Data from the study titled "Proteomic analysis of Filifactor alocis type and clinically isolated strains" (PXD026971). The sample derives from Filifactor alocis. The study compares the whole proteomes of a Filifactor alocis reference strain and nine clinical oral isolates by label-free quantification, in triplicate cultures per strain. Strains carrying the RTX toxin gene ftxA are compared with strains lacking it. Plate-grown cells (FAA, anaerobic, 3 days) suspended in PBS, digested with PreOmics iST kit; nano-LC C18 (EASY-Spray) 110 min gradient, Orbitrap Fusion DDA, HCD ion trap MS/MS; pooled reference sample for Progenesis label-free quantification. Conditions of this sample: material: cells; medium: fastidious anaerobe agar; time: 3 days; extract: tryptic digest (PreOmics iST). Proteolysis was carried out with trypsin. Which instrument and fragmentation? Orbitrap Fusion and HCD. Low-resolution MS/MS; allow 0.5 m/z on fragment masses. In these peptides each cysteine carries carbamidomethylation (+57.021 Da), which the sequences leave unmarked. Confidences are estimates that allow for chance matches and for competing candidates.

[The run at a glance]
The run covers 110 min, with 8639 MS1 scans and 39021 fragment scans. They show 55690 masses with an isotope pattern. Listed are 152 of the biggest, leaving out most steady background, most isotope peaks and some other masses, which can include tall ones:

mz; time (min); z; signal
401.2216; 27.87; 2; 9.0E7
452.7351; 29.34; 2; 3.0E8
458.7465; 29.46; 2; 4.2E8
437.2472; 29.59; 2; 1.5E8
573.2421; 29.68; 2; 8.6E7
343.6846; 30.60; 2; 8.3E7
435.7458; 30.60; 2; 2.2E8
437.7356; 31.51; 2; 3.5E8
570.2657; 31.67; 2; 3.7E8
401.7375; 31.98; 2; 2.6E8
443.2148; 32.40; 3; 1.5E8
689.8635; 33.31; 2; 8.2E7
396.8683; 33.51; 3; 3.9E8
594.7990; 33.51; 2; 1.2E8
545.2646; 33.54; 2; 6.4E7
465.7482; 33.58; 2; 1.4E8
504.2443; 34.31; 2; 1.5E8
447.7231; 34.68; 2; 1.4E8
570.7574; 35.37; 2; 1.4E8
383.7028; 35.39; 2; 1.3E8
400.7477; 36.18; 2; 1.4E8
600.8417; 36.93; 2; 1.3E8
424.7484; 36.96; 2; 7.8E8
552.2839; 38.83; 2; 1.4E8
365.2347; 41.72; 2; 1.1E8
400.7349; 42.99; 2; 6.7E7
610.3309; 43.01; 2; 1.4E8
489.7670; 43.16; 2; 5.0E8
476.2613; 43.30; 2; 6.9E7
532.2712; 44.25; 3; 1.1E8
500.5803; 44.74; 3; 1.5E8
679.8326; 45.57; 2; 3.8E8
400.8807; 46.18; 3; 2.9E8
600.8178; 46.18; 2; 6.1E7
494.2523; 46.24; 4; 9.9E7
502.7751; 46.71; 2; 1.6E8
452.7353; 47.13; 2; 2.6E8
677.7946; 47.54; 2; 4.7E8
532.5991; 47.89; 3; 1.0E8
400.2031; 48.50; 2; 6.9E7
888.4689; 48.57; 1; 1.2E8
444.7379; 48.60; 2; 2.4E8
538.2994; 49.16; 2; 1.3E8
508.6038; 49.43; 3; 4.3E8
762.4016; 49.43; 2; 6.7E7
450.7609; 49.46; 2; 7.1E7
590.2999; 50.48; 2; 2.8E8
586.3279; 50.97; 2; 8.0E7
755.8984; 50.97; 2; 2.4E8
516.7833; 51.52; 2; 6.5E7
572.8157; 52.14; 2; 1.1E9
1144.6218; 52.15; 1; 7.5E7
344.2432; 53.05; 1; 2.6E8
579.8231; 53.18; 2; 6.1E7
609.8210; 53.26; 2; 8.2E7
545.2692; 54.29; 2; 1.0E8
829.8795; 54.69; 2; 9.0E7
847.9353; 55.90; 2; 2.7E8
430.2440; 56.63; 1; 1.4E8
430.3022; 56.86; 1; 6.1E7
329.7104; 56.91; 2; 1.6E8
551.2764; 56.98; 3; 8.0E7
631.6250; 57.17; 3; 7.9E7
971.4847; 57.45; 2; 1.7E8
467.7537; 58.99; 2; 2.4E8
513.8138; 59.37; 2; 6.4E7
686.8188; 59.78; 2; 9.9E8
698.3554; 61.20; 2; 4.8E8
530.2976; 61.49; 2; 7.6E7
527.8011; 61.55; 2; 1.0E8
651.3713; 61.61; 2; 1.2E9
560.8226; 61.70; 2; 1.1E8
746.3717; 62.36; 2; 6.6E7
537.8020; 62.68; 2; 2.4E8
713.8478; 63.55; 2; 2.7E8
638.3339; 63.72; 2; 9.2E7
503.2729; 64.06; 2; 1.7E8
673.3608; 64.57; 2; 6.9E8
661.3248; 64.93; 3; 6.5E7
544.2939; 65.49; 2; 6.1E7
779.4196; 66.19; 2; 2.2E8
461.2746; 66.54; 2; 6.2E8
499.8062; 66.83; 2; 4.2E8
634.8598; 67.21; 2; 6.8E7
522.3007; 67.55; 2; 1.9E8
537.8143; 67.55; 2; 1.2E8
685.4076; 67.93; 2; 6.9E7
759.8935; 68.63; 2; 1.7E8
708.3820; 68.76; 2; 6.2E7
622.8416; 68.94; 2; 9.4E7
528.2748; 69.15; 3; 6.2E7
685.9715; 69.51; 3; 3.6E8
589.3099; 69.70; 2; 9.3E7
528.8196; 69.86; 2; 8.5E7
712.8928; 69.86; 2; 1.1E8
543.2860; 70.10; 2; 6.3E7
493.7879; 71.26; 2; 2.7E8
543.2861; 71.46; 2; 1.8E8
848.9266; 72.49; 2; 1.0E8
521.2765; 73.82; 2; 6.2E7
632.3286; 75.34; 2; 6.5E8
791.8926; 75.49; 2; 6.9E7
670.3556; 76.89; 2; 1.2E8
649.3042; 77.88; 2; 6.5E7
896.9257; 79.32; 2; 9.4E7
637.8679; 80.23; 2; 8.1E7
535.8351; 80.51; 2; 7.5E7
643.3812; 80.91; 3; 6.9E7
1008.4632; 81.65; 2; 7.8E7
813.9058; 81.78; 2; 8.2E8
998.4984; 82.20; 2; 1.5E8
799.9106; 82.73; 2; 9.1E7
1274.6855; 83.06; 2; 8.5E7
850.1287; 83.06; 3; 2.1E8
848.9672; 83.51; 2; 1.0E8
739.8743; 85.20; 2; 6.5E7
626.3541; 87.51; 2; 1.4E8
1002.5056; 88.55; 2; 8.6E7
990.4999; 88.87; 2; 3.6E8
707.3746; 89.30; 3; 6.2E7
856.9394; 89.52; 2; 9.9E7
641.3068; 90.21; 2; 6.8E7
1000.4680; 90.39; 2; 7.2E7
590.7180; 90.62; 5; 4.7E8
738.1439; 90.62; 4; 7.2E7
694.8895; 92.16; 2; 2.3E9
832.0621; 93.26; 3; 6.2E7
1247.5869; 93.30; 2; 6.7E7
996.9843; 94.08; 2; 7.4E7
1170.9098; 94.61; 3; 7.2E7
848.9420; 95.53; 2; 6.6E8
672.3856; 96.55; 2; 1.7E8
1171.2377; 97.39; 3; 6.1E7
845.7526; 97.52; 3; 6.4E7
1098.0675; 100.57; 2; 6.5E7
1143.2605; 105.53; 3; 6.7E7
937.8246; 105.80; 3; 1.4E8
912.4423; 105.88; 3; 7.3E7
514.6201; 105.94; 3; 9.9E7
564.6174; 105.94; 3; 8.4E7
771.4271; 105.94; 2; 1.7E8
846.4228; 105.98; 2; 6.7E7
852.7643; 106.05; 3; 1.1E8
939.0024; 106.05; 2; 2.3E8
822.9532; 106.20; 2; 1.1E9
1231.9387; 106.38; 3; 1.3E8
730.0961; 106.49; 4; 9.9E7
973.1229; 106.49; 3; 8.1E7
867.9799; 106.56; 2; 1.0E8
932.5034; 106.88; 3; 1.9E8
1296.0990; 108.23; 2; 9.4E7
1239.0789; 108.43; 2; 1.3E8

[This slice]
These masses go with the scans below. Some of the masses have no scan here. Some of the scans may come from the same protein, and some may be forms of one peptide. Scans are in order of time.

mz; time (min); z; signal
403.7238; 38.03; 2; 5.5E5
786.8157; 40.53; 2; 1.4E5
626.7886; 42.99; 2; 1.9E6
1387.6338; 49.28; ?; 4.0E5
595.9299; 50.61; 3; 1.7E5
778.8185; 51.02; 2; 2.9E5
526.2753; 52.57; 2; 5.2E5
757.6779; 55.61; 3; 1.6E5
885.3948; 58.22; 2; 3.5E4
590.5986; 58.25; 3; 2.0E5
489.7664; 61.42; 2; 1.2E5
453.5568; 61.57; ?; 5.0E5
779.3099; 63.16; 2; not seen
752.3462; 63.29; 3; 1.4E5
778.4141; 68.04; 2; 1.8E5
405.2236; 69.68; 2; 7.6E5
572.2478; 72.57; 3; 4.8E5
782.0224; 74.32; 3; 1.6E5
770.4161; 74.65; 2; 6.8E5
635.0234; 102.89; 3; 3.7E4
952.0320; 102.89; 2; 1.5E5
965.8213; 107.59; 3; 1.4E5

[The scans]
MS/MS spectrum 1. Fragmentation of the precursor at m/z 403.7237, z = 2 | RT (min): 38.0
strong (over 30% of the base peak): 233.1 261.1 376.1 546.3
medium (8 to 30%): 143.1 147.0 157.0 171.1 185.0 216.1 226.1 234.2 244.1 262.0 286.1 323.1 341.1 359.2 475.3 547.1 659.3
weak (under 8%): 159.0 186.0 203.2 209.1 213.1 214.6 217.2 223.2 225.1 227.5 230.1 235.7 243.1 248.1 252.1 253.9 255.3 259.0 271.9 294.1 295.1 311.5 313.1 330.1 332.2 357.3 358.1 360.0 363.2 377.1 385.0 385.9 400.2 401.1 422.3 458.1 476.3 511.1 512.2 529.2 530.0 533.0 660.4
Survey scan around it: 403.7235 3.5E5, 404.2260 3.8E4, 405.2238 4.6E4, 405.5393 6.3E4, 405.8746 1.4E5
Potential peptides: {"FLAVDNK": 0.99}
Marked peaks:
147.0 → y1
233.1 → a2
244.1 → y2-NH3 or b2-NH3
261.1 → y2 or b2
332.2 → b3
358.1 → y3-H2O
359.2 → y3-NH3
360.0 → y3-NH3 13C
376.1 → y3
377.1 → y3 13C
475.3 → y4
476.3 → y4 13C
546.3 → y5
547.1 → y5 13C
659.3 → y6

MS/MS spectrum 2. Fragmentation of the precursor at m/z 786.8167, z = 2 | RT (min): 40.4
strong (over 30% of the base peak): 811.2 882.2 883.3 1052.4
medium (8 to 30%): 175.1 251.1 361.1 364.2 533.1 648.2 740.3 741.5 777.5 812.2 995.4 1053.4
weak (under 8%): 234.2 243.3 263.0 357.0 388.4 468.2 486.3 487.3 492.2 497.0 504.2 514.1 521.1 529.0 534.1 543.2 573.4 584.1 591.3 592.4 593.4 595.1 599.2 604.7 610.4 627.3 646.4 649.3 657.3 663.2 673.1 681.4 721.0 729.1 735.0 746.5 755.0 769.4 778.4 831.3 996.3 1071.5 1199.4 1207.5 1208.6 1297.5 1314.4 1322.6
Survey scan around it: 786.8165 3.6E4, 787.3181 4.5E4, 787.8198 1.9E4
Potential peptides: {"NGSDM[Oxidation]GIAYDGDADR": 0.99}
Marked peaks:
175.1 → y1
357.0 → b4-NH3
361.1 → y3
504.2 → b5-NH3
521.1 → b5
533.1 → y5
534.1 → y5 13C
648.2 → y6
649.3 → y6 13C
673.1 → b7-H2O
777.5 → parent-H2O^2+
811.2 → y7
812.2 → y7 13C
882.2 → y8
883.3 → y8 13C
995.4 → y9
996.3 → y9 13C
1052.4 → y10
1053.4 → y10 13C
1199.4 → y11
1314.4 → y12

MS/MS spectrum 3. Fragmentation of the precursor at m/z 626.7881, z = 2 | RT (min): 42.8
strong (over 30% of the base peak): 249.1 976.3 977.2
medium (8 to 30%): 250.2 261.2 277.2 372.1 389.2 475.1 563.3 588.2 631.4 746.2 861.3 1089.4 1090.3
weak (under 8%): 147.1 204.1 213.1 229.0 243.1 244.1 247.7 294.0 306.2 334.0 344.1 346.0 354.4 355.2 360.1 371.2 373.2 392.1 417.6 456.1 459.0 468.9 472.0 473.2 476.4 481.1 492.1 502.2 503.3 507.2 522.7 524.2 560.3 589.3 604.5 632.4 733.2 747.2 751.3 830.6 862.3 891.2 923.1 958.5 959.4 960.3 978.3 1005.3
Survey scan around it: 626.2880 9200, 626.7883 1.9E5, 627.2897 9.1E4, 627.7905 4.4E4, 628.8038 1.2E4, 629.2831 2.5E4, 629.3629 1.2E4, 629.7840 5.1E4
Potential peptides: {"YLDDDEIQNK": 0.99}
Marked peaks:
147.1 → y1
243.1 → y2-H2O
249.1 → a2
261.2 → y2
277.2 → b2
371.2 → y3-H2O
372.1 → y3-NH3
373.2 → y3-NH3 13C
389.2 → y3
392.1 → b3
502.2 → y4
503.3 → y4 13C
507.2 → b4
631.4 → y5
632.4 → y5 13C
733.2 → b6-H2O
746.2 → y6
747.2 → y6 13C
751.3 → b6
861.3 → y7
862.3 → y7 13C
958.5 → y8-H2O
959.4 → y8-NH3
960.3 → y8-NH3 13C
976.3 → y8
977.2 → y8 13C
1089.4 → y9 or b9-NH3

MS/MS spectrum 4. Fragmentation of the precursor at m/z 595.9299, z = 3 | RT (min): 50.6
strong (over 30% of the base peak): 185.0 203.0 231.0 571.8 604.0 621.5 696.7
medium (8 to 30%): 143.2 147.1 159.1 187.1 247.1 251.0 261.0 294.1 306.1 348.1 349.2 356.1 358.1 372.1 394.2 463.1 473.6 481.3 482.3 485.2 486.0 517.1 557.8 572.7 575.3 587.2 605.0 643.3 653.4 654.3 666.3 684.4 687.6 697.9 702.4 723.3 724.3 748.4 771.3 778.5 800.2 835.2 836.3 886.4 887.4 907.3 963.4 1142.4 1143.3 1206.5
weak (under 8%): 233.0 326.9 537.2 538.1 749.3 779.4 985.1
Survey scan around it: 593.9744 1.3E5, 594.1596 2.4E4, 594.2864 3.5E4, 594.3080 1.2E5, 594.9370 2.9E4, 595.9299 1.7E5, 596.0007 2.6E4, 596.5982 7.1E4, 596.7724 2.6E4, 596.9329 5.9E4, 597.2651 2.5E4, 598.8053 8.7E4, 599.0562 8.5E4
Potential peptides: {"DDYSVGGEQSGHM[Oxidation]IFK": 0.99}
Marked peaks:
147.1 → y1
203.0 → a2
231.0 → b2
294.1 → y2
463.1 → b4-H2O
481.3 → b4
482.3 → y8^2+
537.2 → y4-NH3
557.8 → y15^3+
575.3 → y10^2+
604.0 → y11^2+
653.4 → y12^2+
666.3 → a7
696.7 → y13^2+
748.4 → y6
749.3 → y6 13C
778.5 → y14^2+
835.2 → y7
963.4 → y8
1206.5 → y11

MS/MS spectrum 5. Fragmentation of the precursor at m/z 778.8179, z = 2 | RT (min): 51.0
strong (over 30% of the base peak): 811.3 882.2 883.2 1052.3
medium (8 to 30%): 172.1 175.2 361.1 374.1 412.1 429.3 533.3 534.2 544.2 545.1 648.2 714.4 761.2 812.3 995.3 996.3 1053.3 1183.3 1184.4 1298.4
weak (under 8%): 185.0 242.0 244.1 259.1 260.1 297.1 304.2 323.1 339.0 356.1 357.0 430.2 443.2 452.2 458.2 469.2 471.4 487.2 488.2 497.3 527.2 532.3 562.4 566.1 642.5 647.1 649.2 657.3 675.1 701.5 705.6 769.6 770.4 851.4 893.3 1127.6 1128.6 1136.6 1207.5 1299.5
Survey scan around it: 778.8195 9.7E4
Relative to scan 2, the neutral mass is about 16.00 Da lighter. Recurring here: scan 2's y1, y3, y5, y6, y7, y8, y9 and y10. Shifted by that mass: scan 2's y11 to 1183.3, y12 to 1298.4.
Potential peptides: {"NGSDMGIAYDGDADR": 0.99}
Marked peaks:
172.1 → b2
175.2 → y1
242.0 → b3-NH3
259.1 → b3
356.1 → b4-H2O
357.0 → b4-NH3
361.1 → y3
374.1 → b4
458.2 → y4-H2O
487.2 → b5-H2O
533.3 → y5
544.2 → b6-H2O
545.1 → b6-NH3
648.2 → y6
649.2 → y6 13C
657.3 → b7-H2O
675.1 → b7
811.3 → y7
812.3 → y7 13C
882.2 → y8
883.2 → y8 13C
995.3 → y9
996.3 → y9 13C
1052.3 → y10
1053.3 → y10 13C
1183.3 → y11
1184.4 → y11 13C
1298.4 → y12
1299.5 → y12 13C

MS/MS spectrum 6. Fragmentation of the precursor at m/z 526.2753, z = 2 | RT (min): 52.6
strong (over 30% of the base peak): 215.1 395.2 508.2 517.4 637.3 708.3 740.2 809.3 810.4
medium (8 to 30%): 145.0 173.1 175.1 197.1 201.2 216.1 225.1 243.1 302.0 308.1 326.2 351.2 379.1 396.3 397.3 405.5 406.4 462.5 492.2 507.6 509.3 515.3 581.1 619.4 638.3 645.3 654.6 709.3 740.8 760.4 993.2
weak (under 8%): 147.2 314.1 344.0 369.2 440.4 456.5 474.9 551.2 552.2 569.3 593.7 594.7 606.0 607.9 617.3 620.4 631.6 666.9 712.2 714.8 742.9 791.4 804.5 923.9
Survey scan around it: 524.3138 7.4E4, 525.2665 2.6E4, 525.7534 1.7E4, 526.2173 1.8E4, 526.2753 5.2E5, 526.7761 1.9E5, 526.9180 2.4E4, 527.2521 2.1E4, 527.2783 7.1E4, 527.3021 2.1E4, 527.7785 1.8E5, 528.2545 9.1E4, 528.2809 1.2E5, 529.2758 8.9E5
Potential peptides: {"ELTAEIGYR": 0.99}
Marked peaks:
175.1 → y1
215.1 → a2
225.1 → b2-H2O
243.1 → b2
326.2 → b3-H2O
395.2 → y3
396.3 → y3 13C
508.2 → y4
509.3 → y4 13C
517.4 → parent-H2O^2+
637.3 → y5
638.3 → y5 13C
708.3 → y6
709.3 → y6 13C
791.4 → y7-H2O
809.3 → y7
810.4 → y7 13C

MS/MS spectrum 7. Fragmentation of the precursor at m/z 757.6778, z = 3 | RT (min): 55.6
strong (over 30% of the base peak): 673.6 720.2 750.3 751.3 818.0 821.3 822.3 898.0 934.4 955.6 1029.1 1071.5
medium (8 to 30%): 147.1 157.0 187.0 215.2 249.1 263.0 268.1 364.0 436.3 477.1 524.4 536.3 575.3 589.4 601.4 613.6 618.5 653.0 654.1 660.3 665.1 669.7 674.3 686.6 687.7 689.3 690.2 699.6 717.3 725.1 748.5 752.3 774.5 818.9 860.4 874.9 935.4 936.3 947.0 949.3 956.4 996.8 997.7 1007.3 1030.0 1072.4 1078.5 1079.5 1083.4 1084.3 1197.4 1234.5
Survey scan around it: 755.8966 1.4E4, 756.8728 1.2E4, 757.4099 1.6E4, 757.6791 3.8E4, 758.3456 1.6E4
Potential peptides: {"LTM[Oxidation]DCSNGAAYHIAPEVYSR": 0.99}
Marked peaks:
157.0 → y1-H2O
187.0 → a2
215.2 → b2
477.1 → b4
524.4 → y4
536.3 → y9^2+
660.3 → b12-H2O^2+
669.7 → b12^2+
689.3 → y12^2+
720.2 → y19^3+
750.3 → y6
751.3 → y6 13C
774.5 → y14^2+
818.0 → y15^2+
821.3 → y7
822.3 → y7 13C
898.0 → y16^2+
934.4 → y8
935.4 → y8 13C
949.3 → b9-NH3
955.6 → y17^2+
1029.1 → y18^2+
1071.5 → y9
1072.4 → y9 13C
1234.5 → y10

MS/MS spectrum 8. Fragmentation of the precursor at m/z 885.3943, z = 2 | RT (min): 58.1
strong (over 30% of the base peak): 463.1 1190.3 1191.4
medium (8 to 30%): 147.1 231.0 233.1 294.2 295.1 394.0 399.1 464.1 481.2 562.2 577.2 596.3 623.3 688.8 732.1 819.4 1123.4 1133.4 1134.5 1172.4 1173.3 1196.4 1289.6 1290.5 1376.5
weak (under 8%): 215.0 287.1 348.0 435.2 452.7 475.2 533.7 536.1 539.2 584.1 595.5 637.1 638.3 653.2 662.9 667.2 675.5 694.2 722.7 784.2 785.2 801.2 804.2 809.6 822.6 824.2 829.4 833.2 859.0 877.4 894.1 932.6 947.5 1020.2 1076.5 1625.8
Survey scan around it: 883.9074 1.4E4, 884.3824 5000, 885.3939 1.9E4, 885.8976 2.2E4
Against scan 4, this peptide measures about 15.99 Da lighter. The peaks in common include scan 4's b2, b4, y1 and y2. Moved by the same mass, divided by the ion's charge: that scan's y6 to 732.1, y7 to 819.4, y8 to 947.5, y11 to 1190.3, y13^2+ to 688.8.
Potential peptides: {"DDYSVGGEQSGHMIFK": 0.99}
Marked peaks:
147.1 → y1
231.0 → b2
294.2 → y2
394.0 → b3
463.1 → b4-H2O
464.1 → b4-H2O 13C
481.2 → b4
562.2 → b5-H2O
637.1 → b6
675.5 → y5
688.8 → y13^2+
694.2 → b7
732.1 → y6
801.2 → y7-H2O
819.4 → y7
947.5 → y8
1020.2 → b10-H2O
1076.5 → y9
1133.4 → y10
1172.4 → y11-H2O
1173.3 → y11-H2O 13C
1190.3 → y11
1191.4 → y11 13C
1289.6 → y12
1290.5 → y12 13C
1376.5 → y13

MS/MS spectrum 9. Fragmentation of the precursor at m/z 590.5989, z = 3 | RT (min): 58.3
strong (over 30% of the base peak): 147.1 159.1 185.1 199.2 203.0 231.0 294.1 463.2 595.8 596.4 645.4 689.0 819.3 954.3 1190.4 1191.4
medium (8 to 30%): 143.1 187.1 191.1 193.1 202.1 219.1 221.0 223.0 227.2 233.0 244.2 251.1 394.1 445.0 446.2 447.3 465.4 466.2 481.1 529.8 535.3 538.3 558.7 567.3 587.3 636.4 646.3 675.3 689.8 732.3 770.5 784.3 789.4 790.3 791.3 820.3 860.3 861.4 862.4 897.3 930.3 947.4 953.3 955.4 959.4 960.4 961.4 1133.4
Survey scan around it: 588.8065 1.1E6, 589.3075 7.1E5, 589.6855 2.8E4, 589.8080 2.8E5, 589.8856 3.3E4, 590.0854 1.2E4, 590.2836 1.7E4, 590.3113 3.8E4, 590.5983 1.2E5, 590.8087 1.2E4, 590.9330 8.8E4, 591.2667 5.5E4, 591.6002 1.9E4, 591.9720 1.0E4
Same neutral mass as scan 8, at another charge and at about the same time. The peaks in common include that scan's y2, y5, y6, y7, y8, y10, y11 and y13^2+.
Potential peptides: {"DDYSVGGEQSGHMIFK": 0.99}
Marked peaks:
147.1 → y1
203.0 → a2
231.0 → b2
294.1 → y2
394.1 → b3
463.2 → b4-H2O
481.1 → b4
529.8 → y9-H2O^2+
538.3 → y4
567.3 → y10^2+
595.8 → y11^2+
636.4 → y12-H2O^2+
645.4 → y12^2+
675.3 → y5
689.0 → y13^2+
732.3 → y6
770.5 → y14^2+
819.3 → y7
820.3 → y7 13C
947.4 → y8
1133.4 → y10
1190.4 → y11
1191.4 → y11 13C

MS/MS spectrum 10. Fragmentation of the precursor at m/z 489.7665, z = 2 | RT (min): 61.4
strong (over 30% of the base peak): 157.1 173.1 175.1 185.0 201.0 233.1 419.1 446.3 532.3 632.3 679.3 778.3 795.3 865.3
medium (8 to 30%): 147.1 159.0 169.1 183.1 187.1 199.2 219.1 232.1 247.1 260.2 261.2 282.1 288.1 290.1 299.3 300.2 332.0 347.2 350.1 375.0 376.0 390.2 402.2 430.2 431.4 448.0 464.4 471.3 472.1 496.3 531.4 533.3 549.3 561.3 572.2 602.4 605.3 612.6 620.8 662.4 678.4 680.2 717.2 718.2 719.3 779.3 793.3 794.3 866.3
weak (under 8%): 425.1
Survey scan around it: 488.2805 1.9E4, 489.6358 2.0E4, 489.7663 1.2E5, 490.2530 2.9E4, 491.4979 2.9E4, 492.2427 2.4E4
Potential peptides: {"LSVFIEDR": 0.99}
Marked peaks:
157.1 → y1-H2O
173.1 → a2
175.1 → y1
183.1 → b2-H2O
201.0 → b2
282.1 → b3-H2O
290.1 → y2
300.2 → b3
419.1 → y3
425.1 → y7-NH3^2+
532.3 → y4
533.3 → y4 13C
679.3 → y5
680.2 → y5 13C
778.3 → y6
779.3 → y6 13C
865.3 → y7
866.3 → y7 13C

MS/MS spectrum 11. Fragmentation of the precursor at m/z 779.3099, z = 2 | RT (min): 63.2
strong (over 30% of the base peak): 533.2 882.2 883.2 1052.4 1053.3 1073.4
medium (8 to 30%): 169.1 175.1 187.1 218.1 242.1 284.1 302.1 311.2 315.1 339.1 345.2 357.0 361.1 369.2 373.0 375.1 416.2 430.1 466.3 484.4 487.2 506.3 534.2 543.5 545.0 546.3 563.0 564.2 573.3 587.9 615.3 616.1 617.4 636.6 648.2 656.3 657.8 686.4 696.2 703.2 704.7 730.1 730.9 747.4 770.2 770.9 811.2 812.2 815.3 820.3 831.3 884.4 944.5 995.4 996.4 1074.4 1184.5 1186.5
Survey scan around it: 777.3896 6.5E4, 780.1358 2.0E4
Relative to scan 5, the neutral mass is about 0.98 Da heavier. Recurring here: scan 5's y1, y3, y5, y6, y7, y8, y9 and y10.
Potential peptides: {"N[Deamidated]GSDMGIAYDGDADR": 0.98}
Marked peaks:
175.1 → y1
357.0 → b4-H2O
361.1 → y3
375.1 → b4
533.2 → y5
534.2 → y5 13C
563.0 → b6
648.2 → y6
747.4 → b8
770.2 → parent-H2O^2+
811.2 → y7
882.2 → y8
883.2 → y8 13C
995.4 → y9
1052.4 → y10
1053.3 → y10 13C

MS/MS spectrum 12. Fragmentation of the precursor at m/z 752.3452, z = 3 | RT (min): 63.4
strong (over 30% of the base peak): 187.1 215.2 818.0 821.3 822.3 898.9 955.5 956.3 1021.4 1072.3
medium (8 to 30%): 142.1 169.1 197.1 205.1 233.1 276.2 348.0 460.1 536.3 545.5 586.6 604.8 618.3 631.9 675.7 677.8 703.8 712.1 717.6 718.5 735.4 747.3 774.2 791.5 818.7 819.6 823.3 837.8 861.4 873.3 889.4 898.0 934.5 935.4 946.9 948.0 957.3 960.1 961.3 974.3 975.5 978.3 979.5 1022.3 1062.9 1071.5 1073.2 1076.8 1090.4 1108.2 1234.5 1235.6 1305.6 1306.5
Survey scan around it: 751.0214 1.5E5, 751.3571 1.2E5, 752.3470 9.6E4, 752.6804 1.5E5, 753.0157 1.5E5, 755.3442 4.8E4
Compared with scan 7, the neutral mass is about 16.00 Da lighter. The peaks in common include scan 7's y7, y8, y9^2+, y10, y14^2+, y15^2+, y16^2+ and y17^2+.
Potential peptides: {"LTMDCSNGAAYHIAPEVYSR": 0.99}
Marked peaks:
187.1 → a2
197.1 → b2-H2O
215.2 → b2
536.3 → y9^2+
717.6 → y13^2+
774.2 → y14^2+
818.0 → y15^2+
821.3 → y7
861.4 → b8-H2O
898.0 → y16^2+
934.5 → y8
935.4 → y8 13C
955.5 → y17^2+
1021.4 → b10
1022.3 → b10 13C
1071.5 → y9 or y19^2+
1234.5 → y10
1235.6 → y10 13C
1305.6 → y11

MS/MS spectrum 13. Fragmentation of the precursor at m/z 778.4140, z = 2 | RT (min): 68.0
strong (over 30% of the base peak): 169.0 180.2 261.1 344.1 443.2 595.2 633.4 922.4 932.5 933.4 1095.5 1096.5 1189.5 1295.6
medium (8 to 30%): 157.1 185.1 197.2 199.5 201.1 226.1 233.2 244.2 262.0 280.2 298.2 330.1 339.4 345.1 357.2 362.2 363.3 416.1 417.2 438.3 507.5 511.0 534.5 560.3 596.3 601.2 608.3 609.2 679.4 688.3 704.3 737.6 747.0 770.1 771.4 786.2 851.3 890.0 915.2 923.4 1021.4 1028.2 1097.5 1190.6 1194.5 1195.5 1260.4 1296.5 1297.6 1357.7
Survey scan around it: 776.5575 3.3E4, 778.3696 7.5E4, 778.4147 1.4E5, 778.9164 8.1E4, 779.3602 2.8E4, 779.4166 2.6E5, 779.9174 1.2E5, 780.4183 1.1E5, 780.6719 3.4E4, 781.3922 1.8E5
Potential peptides: {"IM[Oxidation]TVYPQVLYNAK": 0.90}
Marked peaks:
201.1 → y2-NH3
233.2 → a2
261.1 → b2
344.1 → b3-H2O
362.2 → b3
443.2 → b4-H2O
608.3 → y5
932.5 → y8
1095.5 → y9
1194.5 → y10
1295.6 → y11
1296.5 → y11 13C

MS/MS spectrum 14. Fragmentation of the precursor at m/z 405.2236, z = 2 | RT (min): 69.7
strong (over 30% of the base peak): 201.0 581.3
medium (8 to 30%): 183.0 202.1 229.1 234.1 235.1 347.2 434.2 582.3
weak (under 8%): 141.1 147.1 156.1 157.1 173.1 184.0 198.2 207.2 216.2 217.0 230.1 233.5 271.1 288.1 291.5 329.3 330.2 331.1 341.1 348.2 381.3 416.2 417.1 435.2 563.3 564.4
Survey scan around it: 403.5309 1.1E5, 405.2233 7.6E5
Potential peptides: {"DLFSLSK": 0.95}
Marked peaks:
147.1 → y1
201.0 → a2
216.2 → y2-H2O
229.1 → b2
234.1 → y2
330.2 → y3-NH3
347.2 → y3
417.1 → y4-NH3
434.2 → y4
563.3 → y5-H2O
581.3 → y5
582.3 → y5 13C

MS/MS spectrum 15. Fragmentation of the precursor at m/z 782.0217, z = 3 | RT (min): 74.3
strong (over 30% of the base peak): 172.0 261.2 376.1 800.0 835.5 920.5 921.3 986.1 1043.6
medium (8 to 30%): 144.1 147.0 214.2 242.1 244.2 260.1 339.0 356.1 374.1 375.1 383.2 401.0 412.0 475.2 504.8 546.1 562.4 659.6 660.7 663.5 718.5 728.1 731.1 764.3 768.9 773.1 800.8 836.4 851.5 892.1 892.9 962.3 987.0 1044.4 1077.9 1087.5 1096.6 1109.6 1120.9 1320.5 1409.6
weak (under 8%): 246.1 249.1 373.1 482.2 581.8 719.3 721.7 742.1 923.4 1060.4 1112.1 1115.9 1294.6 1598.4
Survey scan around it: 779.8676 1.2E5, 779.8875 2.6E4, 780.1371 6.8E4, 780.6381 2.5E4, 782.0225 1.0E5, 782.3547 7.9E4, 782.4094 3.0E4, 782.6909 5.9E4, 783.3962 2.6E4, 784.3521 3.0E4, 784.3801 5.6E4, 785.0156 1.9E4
Relative to scan 5, this peptide measures about 787.42 Da heavier. Shared peaks include scan 5's b2 and b4. Shifted by that mass: that scan's y5 to 1320.5 (y12 here).
Potential peptides: {"NGSDMGIAYDGDADRFLAVDNK": 0.99}
Marked peaks:
144.1 → a2
147.0 → y1
172.0 → b2
242.1 → b3-NH3
244.2 → y2-NH3 or b5-H2O^2+
261.2 → y2
356.1 → b4-H2O
374.1 → b4
376.1 → y3
475.2 → y4
482.2 → y8^2+
660.7 → y12^2+
718.5 → y13^2+
800.0 → y14^2+
835.5 → y15^2+
892.1 → y16^2+
920.5 → y17^2+
986.1 → y18^2+
1043.6 → y19^2+
1087.5 → y20^2+
1115.9 → y21^2+
1320.5 → y12

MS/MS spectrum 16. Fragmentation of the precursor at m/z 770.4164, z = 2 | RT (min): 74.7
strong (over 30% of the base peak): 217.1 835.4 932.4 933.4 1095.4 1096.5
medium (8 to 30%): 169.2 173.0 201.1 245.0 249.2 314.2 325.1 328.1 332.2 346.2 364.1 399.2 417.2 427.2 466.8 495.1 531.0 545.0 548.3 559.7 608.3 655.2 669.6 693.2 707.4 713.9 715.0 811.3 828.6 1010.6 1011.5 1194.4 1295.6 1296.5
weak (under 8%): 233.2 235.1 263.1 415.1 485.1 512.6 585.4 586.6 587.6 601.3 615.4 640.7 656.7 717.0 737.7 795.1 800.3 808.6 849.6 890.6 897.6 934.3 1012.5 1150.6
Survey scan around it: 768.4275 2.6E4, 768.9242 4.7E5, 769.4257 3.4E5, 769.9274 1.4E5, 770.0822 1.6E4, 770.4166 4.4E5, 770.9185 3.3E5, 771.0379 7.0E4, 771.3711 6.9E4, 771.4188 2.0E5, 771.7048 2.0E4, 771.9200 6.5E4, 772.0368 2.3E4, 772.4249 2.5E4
Relative to scan 13, this peptide measures about 16.00 Da lighter. Shared peaks include that scan's y8, y9, y10 and y11. Shifted by that mass: scan 13's b2 to 245.0, b3 to 346.2.
Potential peptides: {"IMTVYPQVLYNAK": 0.99}
Marked peaks:
201.1 → y2-NH3
217.1 → a2
245.0 → b2
314.2 → y3-H2O
328.1 → b3-H2O
332.2 → y3
346.2 → b3
417.2 → a4
427.2 → b4-H2O
466.8 → y8^2+
495.1 → y4
548.3 → y9^2+
608.3 → y5 or b5
707.4 → y6
713.9 → y12^2+
835.4 → y7
932.4 → y8
933.4 → y8 13C
1095.4 → y9
1096.5 → y9 13C
1194.4 → y10
1295.6 → y11
1296.5 → y11 13C

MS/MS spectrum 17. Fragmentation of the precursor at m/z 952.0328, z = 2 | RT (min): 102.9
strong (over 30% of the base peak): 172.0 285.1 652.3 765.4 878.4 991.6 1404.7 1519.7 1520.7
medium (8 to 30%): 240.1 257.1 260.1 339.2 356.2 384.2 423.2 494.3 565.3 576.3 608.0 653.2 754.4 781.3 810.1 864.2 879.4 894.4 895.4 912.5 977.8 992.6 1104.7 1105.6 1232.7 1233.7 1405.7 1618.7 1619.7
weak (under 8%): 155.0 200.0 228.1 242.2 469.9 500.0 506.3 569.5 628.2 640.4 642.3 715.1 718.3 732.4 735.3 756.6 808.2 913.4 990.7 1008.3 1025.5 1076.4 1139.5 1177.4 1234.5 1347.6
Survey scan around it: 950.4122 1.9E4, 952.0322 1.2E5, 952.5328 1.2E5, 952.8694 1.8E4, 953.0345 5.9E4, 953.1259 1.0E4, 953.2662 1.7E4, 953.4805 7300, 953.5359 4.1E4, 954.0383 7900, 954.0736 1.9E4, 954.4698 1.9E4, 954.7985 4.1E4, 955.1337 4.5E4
Potential peptides: {"GNIVDGDQILLISAAYLK": 0.99}
Marked peaks:
155.0 → b2-NH3
172.0 → b2
242.2 → y2-H2O
257.1 → a3
260.1 → y2
285.1 → b3
356.2 → a4
384.2 → b4
423.2 → y3
494.3 → y4
565.3 → y5
608.0 → y11-H2O^2+
652.3 → y6
765.4 → y7
781.3 → b8-H2O
810.1 → y15^2+
878.4 → y8
879.4 → y8 13C
894.4 → b9-H2O
895.4 → b9-NH3
991.6 → y9
992.6 → y9 13C
1025.5 → b10
1104.7 → y10
1105.6 → y10 13C
1232.7 → y11
1233.7 → y11 13C
1347.6 → y12
1404.7 → y13
1405.7 → y13 13C
1519.7 → y14
1520.7 → y14 13C
1618.7 → y15
1619.7 → y15 13C

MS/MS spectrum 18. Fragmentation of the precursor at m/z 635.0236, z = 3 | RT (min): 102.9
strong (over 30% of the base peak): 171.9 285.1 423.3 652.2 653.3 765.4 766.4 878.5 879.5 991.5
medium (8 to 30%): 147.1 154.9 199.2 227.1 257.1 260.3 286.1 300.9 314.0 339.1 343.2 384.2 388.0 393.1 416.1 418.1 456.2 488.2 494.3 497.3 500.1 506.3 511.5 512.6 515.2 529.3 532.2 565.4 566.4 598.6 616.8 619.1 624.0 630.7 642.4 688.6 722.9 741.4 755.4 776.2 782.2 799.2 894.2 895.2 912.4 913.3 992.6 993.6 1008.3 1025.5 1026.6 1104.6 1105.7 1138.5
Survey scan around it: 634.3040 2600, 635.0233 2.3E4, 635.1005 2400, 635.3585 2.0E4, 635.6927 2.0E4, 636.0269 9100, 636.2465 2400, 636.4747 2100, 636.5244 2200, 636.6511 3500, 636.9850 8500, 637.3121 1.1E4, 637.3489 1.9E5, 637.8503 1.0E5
Same neutral mass as scan 17, in a different charge state and at about the same time. The peaks in common include scan 17's y3, y4, y5, y6, y7, y8, y9 and y10.
Potential peptides: {"GNIVDGDQILLISAAYLK": 0.99}
Marked peaks:
147.1 → y1
154.9 → b2-NH3
171.9 → b2
257.1 → a3
260.3 → y2
285.1 → b3
384.2 → b4
423.3 → y3
494.3 → y4
565.4 → y5
616.8 → y11^2+
652.2 → y6
653.3 → y6 13C
765.4 → y7
766.4 → y7 13C
782.2 → b8-NH3
799.2 → b8
878.5 → y8
879.5 → y8 13C
912.4 → b9
913.3 → b9 13C
991.5 → y9
992.6 → y9 13C
1025.5 → b10
1026.6 → b10 13C
1104.6 → y10
1105.7 → y10 13C
1138.5 → b11

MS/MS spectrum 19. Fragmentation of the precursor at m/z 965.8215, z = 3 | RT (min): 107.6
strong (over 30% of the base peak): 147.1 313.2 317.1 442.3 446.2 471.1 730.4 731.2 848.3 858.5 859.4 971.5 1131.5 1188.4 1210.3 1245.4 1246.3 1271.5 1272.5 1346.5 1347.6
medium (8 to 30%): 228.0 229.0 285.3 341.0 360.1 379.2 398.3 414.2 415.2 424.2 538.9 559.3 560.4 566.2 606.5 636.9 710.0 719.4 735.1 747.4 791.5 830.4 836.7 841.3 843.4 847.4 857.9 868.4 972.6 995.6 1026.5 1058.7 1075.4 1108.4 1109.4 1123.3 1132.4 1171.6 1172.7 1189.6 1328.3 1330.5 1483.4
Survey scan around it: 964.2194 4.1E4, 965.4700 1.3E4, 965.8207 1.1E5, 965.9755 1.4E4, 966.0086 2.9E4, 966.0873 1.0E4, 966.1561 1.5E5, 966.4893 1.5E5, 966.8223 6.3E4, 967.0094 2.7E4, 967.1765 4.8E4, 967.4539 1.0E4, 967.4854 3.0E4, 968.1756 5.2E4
Potential peptides: {"LGGITPEEDYITFLTNCIQGNLEGLK": 0.99}
Marked peaks:
147.1 → y1
228.0 → b3
317.1 → y3
341.0 → b4
414.2 → a5
424.2 → b5-H2O
442.3 → b5
446.2 → y4
559.3 → y5
566.2 → y10^2+
710.0 → b13-H2O^2+
730.4 → y7
731.2 → y7 13C
841.3 → y8-NH3
858.5 → y8
859.4 → y8 13C
971.5 → y9
972.6 → y9 13C
1075.4 → b10
1131.5 → y10
1132.4 → y10 13C
1188.4 → b11
1189.6 → b11 13C
1245.4 → y11
1246.3 → y11 13C
1271.5 → b12-H2O
1272.5 → b12-H2O 13C
1346.5 → y12

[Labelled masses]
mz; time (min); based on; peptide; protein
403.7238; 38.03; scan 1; FLAVDNK; glmM
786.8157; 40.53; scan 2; NGSDM[Oxidation]GIAYDGDADR; glmM
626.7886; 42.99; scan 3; YLDDDEIQNK; glmM
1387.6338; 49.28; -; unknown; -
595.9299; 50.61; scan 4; DDYSVGGEQSGHM[Oxidation]IFK; glmM
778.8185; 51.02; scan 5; NGSDMGIAYDGDADR; glmM
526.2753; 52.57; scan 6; ELTAEIGYR; glmM
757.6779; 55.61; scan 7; LTM[Oxidation]DCSNGAAYHIAPEVYSR; glmM
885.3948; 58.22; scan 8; DDYSVGGEQSGHMIFK; glmM
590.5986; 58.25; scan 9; DDYSVGGEQSGHMIFK; glmM
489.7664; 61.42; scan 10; LSVFIEDR; glmM
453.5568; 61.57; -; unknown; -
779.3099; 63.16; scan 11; N[Deamidated]GSDMGIAYDGDADR; glmM
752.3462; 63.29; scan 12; LTMDCSNGAAYHIAPEVYSR; glmM
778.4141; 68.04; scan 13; IM[Oxidation]TVYPQVLYNAK; glmM
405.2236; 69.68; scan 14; DLFSLSK; glmM
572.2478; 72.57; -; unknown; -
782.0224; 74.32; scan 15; NGSDMGIAYDGDADRFLAVDNK; glmM
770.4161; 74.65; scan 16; IMTVYPQVLYNAK; glmM
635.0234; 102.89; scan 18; GNIVDGDQILLISAAYLK; glmM
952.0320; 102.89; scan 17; GNIVDGDQILLISAAYLK; glmM
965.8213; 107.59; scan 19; LGGITPEEDYITFLTNCIQGNLEGLK; glmM

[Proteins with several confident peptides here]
- Scans 1, 2, 3, 4, 5, 6, 7, 8, 9, 10, 11, 12, 13, 14, 15, 16, 17, 18 and 19: 12 peptides of Phosphoglucosamine mutase (glmM, D6GS12). These scans cover residues 17-25, 150-195, 231-270, 318-333, 358-377, 386-395 and 439-446 of its 448 residues.